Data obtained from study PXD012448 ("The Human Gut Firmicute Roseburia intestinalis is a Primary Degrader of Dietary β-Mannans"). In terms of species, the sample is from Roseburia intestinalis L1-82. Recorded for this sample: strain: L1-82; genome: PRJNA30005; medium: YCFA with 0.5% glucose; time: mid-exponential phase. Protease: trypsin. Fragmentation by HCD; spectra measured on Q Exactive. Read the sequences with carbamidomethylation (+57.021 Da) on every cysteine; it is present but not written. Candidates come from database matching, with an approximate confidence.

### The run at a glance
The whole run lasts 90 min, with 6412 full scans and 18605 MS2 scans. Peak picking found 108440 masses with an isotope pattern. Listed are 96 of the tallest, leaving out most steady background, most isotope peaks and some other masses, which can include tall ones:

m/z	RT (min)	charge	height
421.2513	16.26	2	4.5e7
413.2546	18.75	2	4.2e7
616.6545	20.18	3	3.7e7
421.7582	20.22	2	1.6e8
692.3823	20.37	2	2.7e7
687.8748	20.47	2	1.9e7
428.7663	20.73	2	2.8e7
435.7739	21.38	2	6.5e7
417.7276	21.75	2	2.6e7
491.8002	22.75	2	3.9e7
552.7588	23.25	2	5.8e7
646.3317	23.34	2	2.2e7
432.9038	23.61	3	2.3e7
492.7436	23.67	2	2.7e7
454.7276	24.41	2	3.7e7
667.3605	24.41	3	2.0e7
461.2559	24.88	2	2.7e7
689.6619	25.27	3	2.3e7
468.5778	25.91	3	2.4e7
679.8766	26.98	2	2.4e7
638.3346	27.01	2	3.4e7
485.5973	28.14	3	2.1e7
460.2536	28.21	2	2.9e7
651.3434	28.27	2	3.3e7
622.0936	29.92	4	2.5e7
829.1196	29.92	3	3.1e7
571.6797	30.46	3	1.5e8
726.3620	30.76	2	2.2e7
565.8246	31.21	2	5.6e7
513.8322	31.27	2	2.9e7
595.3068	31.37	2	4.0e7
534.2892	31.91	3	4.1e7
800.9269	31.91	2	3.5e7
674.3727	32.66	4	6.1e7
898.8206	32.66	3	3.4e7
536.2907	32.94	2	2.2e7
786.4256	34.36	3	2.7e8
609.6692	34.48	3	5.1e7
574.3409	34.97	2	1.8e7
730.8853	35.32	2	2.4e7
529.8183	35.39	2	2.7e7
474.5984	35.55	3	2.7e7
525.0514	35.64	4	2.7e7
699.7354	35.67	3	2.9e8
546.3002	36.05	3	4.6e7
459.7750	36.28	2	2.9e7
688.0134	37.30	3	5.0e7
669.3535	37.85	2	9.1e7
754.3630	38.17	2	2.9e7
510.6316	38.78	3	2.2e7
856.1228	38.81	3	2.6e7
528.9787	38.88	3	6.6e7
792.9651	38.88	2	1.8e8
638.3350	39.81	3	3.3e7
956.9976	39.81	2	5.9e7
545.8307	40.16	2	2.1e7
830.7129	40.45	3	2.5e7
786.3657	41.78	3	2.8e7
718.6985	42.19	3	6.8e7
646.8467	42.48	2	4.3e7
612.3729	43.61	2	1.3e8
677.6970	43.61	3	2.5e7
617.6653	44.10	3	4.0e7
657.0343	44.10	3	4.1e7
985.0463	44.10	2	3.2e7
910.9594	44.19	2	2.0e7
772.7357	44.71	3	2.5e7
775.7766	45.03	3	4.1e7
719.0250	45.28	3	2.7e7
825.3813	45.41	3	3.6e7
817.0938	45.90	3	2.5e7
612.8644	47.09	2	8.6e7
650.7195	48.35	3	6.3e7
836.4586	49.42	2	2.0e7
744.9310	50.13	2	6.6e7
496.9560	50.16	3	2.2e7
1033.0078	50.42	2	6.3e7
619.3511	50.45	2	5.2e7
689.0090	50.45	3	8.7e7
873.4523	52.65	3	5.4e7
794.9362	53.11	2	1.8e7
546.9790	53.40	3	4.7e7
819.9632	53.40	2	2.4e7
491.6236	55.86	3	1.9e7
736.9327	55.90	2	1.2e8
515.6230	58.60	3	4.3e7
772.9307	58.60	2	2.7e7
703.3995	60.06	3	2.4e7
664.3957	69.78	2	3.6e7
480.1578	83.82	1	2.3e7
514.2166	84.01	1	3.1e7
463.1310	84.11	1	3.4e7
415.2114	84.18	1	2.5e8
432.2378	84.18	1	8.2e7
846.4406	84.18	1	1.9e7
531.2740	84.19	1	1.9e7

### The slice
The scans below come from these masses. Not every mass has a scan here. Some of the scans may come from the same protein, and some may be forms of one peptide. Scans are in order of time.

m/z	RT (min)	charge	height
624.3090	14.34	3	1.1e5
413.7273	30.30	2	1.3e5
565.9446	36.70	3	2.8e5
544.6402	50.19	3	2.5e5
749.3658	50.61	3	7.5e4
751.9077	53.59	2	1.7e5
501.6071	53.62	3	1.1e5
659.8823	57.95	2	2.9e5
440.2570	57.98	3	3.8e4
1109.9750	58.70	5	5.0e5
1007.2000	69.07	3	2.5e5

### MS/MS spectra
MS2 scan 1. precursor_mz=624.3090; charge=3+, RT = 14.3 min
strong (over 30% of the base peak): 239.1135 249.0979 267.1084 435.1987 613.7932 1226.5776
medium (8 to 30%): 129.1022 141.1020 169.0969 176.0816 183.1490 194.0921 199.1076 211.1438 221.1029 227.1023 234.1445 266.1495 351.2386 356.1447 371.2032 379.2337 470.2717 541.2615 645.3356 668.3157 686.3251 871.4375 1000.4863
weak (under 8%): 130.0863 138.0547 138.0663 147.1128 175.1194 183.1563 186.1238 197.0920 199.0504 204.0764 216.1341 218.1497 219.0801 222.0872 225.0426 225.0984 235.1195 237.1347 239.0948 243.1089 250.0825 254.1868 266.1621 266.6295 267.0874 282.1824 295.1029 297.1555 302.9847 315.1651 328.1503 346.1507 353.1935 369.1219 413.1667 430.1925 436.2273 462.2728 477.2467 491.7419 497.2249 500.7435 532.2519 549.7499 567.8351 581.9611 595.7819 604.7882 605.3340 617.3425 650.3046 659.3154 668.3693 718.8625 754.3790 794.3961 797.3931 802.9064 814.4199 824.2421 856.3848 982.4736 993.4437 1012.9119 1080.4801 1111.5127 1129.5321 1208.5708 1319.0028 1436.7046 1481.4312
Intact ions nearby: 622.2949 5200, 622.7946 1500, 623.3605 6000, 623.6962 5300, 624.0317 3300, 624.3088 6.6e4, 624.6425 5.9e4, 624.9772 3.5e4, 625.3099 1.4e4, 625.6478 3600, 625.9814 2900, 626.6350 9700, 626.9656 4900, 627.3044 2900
Likeliest peptide: no reliable match

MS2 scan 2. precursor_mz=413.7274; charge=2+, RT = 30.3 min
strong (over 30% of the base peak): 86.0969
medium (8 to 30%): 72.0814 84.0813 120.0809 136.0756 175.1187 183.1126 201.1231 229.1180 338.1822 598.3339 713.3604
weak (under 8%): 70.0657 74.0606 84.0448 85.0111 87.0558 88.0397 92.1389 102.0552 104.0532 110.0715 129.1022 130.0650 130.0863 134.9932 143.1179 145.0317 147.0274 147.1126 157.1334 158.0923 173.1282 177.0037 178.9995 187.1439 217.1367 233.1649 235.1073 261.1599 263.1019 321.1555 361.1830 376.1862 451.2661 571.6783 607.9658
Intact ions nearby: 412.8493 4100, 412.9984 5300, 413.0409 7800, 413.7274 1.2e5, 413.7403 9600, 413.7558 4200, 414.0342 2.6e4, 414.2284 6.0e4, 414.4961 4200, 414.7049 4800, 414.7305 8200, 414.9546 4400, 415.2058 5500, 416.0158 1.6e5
Likeliest peptide: unknown

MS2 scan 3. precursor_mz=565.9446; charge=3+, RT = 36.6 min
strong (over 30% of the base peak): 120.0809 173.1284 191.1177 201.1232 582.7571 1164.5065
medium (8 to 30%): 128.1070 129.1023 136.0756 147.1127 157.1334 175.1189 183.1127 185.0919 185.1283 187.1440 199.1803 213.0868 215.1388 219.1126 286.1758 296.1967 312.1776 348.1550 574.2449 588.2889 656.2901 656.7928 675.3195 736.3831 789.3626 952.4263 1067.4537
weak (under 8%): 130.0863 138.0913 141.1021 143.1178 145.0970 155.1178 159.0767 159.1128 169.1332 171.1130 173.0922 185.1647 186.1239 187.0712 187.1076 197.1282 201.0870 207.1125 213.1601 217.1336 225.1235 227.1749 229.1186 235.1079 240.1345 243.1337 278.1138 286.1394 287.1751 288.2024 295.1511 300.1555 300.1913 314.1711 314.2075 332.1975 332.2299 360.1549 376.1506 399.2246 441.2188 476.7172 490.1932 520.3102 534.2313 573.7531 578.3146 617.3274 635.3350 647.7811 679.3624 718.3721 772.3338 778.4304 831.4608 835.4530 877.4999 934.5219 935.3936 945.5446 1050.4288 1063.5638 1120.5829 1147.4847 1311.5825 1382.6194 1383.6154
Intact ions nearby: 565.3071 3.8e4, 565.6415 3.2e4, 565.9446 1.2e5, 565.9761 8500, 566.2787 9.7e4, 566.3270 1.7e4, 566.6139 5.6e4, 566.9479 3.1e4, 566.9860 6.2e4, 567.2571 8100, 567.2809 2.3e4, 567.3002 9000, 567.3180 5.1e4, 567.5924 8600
Likeliest peptide: VTIAFPDYNSFEHR [firm]
From: GAPS4 PD-(D/E)XK nuclease domain-containing protein (RIL182_00658, C7G545)
Fragment assignments:
| m/z | ion |
|---|---|
| 120.0809 | F immonium |
| 136.0756 | Y immonium |
| 157.1334 | internal IA-28 |
| 173.1284 | a2 |
| 175.1189 | y1 |
| 183.1127 | b2-18 |
| 185.0919 | internal PD-28 |
| 185.1283 | internal IA |
| 187.1440 | internal TI-28 |
| 191.1177 | internal AF-28 |
| 197.1282 | internal TI-18 |
| 201.1232 | b2 |
| 207.1125 | internal SF-28 |
| 213.0868 | internal PD |
| 215.1388 | internal TI |
| 219.1126 | internal AF |
| 235.1079 | internal SF |
| 278.1138 | internal YN |
| 286.1758 | internal TIA |
| 295.1511 | y2-17 |
| 296.1967 | b3-18 |
| 312.1776 | y2 |
| 314.2075 | b3 |
| 332.1975 | internal IAF |
| 360.1549 | internal FPD |
| 376.1506 | internal PDY |
| 441.2188 | y3 |
| 476.7172 | y7^2+ |
| 490.1932 | internal PDYN |
| 534.2313 | y8^2+ |
| 573.7531 | y9-18^2+ |
| 574.2449 | y9-17^2+ |
| 582.7571 | y9^2+ |
| 588.2889 | y4 |
| 647.7811 | y10-17^2+ |
| 656.2901 | y10^2+ |
| 656.7928 | y10^2+ 13C |
| 675.3195 | y5 |
| 772.3338 | y6-17 |
| 789.3626 | y6 |
| 935.3936 | y7-17 |
| 952.4263 | y7 |
| 1050.4288 | y8-17 |
| 1067.4537 | y8 |
| 1147.4847 | y9-17 |
| 1164.5065 | y9 |
| 1311.5825 | y10 |
| 1382.6194 | y11 |
| 1383.6154 | y11 13C |

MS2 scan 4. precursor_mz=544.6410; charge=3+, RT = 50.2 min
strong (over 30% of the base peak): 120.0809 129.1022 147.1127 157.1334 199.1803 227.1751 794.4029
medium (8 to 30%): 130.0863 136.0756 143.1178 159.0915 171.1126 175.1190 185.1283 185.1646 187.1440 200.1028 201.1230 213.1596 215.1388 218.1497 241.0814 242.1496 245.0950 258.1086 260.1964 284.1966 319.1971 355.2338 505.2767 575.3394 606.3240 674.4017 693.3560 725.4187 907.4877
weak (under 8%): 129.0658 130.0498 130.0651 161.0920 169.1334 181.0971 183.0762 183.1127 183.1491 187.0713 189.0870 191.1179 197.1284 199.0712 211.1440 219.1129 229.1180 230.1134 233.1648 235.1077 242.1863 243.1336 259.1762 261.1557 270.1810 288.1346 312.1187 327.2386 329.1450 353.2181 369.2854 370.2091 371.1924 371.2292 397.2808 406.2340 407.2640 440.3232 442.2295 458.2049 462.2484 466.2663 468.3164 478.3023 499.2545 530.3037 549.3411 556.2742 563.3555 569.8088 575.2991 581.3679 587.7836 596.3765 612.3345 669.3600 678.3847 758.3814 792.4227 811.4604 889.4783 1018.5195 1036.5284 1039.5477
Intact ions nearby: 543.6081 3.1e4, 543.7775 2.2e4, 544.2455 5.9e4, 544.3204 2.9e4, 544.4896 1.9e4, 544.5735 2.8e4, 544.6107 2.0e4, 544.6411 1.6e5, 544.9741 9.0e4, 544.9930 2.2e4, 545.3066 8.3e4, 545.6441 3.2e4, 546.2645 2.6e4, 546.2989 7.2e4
Likeliest peptide: LIGLAQELTSTWTAK [firm]
From: GAPS4 PD-(D/E)XK nuclease domain-containing protein (RIL182_00658, C7G545)
Fragment assignments:
| m/z | ion |
|---|---|
| 129.1022 | y1-18 |
| 130.0863 | y1-17 |
| 143.1178 | internal IG-28 |
| 147.1127 | y1 |
| 157.1334 | internal LA-28 |
| 159.0915 | W immonium |
| 161.0920 | internal TS-28 |
| 171.1126 | internal IG |
| 185.1283 | internal LA |
| 187.1440 | internal LT-28 |
| 189.0870 | internal TS |
| 197.1284 | internal LT-18 |
| 199.1803 | a2 |
| 200.1028 | internal AQ |
| 201.1230 | y2-17 |
| 215.1388 | internal LT |
| 218.1497 | y2 |
| 227.1751 | b2 |
| 230.1134 | internal QE-28 |
| 242.1496 | internal GLA |
| 243.1336 | internal EL |
| 258.1086 | internal QE |
| 284.1966 | b3 |
| 288.1346 | internal TW |
| 319.1971 | y3 |
| 329.1450 | internal AQE |
| 355.2338 | internal IGLA |
| 369.2854 | a4 |
| 370.2091 | internal GLAQ |
| 371.1924 | internal QEL |
| 397.2808 | b4 |
| 440.3232 | a5 |
| 442.2295 | internal LAQE |
| 468.3164 | b5 |
| 505.2767 | y4 |
| 596.3765 | b6 |
| 606.3240 | y5 |
| 693.3560 | y6 |
| 725.4187 | b7 |
| 794.4029 | y7 |
| 889.4783 | y8-18 |
| 907.4877 | y8 |
| 1018.5195 | y9-18 |
| 1036.5284 | y9 |

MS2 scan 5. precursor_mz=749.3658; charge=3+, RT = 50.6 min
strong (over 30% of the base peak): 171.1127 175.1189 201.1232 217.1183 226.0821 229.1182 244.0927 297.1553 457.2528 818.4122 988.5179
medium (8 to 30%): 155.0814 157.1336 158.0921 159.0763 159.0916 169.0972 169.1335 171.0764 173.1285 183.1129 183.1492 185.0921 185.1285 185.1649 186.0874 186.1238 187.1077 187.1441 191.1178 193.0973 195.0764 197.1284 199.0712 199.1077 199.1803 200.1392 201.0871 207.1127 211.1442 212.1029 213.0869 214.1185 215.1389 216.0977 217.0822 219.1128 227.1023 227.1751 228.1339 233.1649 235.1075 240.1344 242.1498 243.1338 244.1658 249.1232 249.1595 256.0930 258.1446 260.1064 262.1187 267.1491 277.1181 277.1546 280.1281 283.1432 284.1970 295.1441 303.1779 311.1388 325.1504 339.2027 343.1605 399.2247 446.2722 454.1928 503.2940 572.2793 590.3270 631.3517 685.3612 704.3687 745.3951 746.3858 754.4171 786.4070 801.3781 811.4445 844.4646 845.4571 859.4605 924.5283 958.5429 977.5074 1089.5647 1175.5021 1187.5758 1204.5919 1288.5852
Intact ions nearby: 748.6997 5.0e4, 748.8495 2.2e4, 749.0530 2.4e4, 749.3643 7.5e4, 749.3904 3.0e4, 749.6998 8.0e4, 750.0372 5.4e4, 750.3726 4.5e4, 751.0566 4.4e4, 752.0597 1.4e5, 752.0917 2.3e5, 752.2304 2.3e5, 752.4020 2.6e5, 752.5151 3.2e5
Likeliest peptide: ENVEFFYIDTGLNNSSIQR [firm]
From: GAPS4 PD-(D/E)XK nuclease domain-containing protein (RIL182_00658, C7G545)
Fragment assignments:
| m/z | ion |
|---|---|
| 158.0921 | y1-17 |
| 175.1189 | y1 |
| 216.0977 | a2 |
| 226.0821 | b2-18 |
| 244.0927 | b2 |
| 303.1779 | y2 |
| 325.1504 | b3-18 |
| 343.1605 | b3 |
| 454.1928 | b4-18 |
| 503.2940 | y4 |
| 590.3270 | y5 |
| 704.3687 | y6 |
| 801.3781 | y7-17 |
| 818.4122 | y7 |
| 988.5179 | y9 |
| 1089.5647 | y10 |
| 1187.5758 | y11-17 |
| 1204.5919 | y11 |
Further peaks fit a co-eluting peptide: DIMETYGHLDILVNNAGITR (3+), giving b2 229.1182, y4 446.2722, y6 631.3517, y7 745.3951, y8 844.4646, b10 1175.5021, b11 1288.5852

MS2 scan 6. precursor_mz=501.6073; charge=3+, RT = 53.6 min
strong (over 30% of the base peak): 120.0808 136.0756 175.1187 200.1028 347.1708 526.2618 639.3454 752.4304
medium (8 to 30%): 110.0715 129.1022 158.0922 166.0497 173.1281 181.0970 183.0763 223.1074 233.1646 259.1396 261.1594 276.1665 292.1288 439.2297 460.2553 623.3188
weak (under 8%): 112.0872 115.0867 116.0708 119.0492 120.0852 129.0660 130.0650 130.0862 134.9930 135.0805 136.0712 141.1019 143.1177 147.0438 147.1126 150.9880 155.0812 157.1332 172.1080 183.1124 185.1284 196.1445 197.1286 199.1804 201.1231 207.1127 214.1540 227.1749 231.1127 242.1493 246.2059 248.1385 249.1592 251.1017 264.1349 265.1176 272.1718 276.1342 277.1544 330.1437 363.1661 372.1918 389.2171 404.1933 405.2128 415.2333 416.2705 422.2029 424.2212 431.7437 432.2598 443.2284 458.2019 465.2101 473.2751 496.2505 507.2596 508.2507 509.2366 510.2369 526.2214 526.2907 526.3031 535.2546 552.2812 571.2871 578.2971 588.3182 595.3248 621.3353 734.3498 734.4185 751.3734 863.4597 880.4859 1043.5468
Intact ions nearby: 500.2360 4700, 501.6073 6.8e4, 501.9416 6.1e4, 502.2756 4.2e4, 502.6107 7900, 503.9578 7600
Likeliest peptide: AQFLYQLLSYTR [firm]
From: GAPS4 PD-(D/E)XK nuclease domain-containing protein (RIL182_00658, C7G545)
Fragment assignments:
| m/z | ion |
|---|---|
| 112.0872 | R-17 immonium |
| 120.0808 | F immonium |
| 136.0756 | Y immonium |
| 158.0922 | y1-17 |
| 172.1080 | a2 |
| 173.1281 | internal LS-28 |
| 175.1187 | y1 |
| 183.0763 | b2-17 |
| 183.1124 | internal LS-18 |
| 199.1804 | internal LL-28 |
| 200.1028 | b2 |
| 201.1231 | internal LS |
| 214.1540 | internal QL-28 |
| 223.1074 | internal SY-28 |
| 227.1749 | internal LL |
| 233.1646 | internal FL-28 |
| 242.1493 | internal QL |
| 248.1385 | internal QF-28 |
| 249.1592 | internal LY-28 |
| 251.1017 | internal SY |
| 259.1396 | y2-17 |
| 261.1594 | internal FL |
| 264.1349 | internal YQ-28 |
| 265.1176 | internal YT |
| 276.1342 | internal QF |
| 276.1665 | y2 |
| 277.1544 | internal LY |
| 292.1288 | internal YQ |
| 330.1437 | b3-17 |
| 347.1708 | b3 |
| 389.2171 | internal QFL |
| 405.2128 | internal LYQ |
| 422.2029 | y3-17 |
| 424.2212 | internal FLY |
| 431.7437 | y7-18^2+ |
| 432.2598 | a4 |
| 439.2297 | y3 |
| 443.2284 | b4-17 |
| 460.2553 | b4 |
| 508.2507 | y4-18 |
| 509.2366 | y4-17 |
| 526.2618 | y4 |
| 552.2812 | internal QFLY |
| 595.3248 | a5 |
| 621.3353 | y5-18 |
| 623.3188 | b5 |
| 639.3454 | y5 |
| 734.3498 | b6-17 |
| 734.4185 | y6-18 |
| 751.3734 | b6 |
| 752.4304 | y6 |
| 863.4597 | y7-17 |
| 880.4859 | y7 |
| 1043.5468 | y8 |

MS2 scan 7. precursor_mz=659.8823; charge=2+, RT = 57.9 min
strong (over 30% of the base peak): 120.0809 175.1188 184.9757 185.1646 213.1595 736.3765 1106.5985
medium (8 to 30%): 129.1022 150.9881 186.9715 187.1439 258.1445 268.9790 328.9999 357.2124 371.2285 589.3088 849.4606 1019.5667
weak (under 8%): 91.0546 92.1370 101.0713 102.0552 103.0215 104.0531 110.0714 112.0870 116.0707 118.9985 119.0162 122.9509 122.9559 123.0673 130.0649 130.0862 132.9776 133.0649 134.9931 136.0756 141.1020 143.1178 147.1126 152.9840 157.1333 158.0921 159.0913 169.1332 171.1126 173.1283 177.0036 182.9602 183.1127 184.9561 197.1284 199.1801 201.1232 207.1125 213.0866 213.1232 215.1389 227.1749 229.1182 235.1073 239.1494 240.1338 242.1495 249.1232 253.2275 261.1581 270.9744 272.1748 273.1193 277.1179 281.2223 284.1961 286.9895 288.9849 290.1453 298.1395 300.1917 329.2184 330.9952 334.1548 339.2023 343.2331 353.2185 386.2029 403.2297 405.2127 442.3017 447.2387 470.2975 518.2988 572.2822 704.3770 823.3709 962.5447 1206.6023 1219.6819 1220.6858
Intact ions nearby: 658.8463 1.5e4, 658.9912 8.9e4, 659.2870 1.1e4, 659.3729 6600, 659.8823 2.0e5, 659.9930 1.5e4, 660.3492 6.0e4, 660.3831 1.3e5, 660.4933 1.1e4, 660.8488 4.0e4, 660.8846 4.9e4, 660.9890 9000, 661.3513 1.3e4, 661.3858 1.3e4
Likeliest peptide: VISGLIFWIDR [firm]
From: GAPS4 PD-(D/E)XK nuclease domain-containing protein (RIL182_00658, C7G545)
Fragment assignments:
| m/z | ion |
|---|---|
| 112.0870 | R-17 immonium |
| 120.0809 | F immonium |
| 143.1178 | internal GL-28 |
| 158.0921 | y1-17 |
| 159.0913 | W immonium |
| 171.1126 | internal GL |
| 173.1283 | internal IS-28 |
| 175.1188 | y1 |
| 183.1127 | internal IS-18 |
| 185.1646 | a2 |
| 199.1801 | internal LI-28 |
| 201.1232 | internal IS |
| 213.1595 | b2 |
| 227.1749 | internal LI |
| 229.1182 | internal ID |
| 240.1338 | internal ISG-18 |
| 258.1445 | internal ISG |
| 261.1581 | internal IF |
| 273.1193 | y2-17 |
| 284.1961 | internal GLI |
| 290.1453 | y2 |
| 300.1917 | b3 |
| 329.2184 | a4 |
| 334.1548 | internal FW |
| 339.2023 | b4-18 |
| 357.2124 | b4 |
| 371.2285 | internal ISGL |
| 386.2029 | y3-17 |
| 403.2297 | y3 |
| 442.3017 | a5 |
| 447.2387 | internal IFW |
| 470.2975 | b5 |
| 572.2822 | y4-17 |
| 589.3088 | y4 |
| 736.3765 | y5 |
| 849.4606 | y6 |
| 962.5447 | y7 |
| 1019.5667 | y8 |
| 1106.5985 | y9 |
| 1219.6819 | y10 |
| 1220.6858 | y10 13C |

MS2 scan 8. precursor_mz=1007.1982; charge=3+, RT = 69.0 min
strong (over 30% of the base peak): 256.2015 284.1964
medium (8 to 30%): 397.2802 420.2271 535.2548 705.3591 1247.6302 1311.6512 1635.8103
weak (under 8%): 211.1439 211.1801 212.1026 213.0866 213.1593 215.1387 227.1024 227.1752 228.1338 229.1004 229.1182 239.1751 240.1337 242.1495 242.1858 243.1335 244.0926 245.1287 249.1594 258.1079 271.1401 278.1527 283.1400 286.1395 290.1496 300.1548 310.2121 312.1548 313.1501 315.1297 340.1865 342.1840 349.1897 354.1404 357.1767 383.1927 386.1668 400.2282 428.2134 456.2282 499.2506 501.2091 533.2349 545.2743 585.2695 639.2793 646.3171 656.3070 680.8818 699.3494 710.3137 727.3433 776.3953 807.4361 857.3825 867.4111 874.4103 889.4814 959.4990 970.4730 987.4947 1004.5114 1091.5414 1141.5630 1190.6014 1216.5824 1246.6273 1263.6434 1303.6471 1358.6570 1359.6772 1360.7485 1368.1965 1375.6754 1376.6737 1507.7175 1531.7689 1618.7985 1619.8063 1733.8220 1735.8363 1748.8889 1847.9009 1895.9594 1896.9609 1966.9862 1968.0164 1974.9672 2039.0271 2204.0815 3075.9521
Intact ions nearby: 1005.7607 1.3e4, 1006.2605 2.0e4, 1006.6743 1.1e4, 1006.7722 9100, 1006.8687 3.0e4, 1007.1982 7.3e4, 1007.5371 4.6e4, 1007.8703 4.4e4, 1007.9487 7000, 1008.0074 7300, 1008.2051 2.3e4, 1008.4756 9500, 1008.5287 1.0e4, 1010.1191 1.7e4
Likeliest peptide: not identified

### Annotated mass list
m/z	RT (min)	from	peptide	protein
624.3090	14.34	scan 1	no label	-
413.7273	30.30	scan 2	no label	-
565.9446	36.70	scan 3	VTIAFPDYNSFEHR	GAPS4 PD-(D/E)XK nuclease domain-containing protein (C7G545)
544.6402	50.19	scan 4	LIGLAQELTSTWTAK	GAPS4 PD-(D/E)XK nuclease domain-containing protein (C7G545)
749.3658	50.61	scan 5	ENVEFFYIDTGLNNSSIQR	GAPS4 PD-(D/E)XK nuclease domain-containing protein (C7G545)
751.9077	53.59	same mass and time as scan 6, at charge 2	AQFLYQLLSYTR	GAPS4 PD-(D/E)XK nuclease domain-containing protein (C7G545)
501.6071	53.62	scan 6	AQFLYQLLSYTR	GAPS4 PD-(D/E)XK nuclease domain-containing protein (C7G545)
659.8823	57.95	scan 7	VISGLIFWIDR	GAPS4 PD-(D/E)XK nuclease domain-containing protein (C7G545)
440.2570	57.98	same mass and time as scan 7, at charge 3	VISGLIFWIDR	GAPS4 PD-(D/E)XK nuclease domain-containing protein (C7G545)
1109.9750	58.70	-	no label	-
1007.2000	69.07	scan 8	no label	-

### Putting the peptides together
- Scans 3, 4, 5, 6 and 7: 5 peptides of GAPS4 PD-(D/E)XK nuclease domain-containing protein (RIL182_00658, C7G545). These scans cover residues 127-137, 174-185, 191-209 and 254-282 of its 315 residues.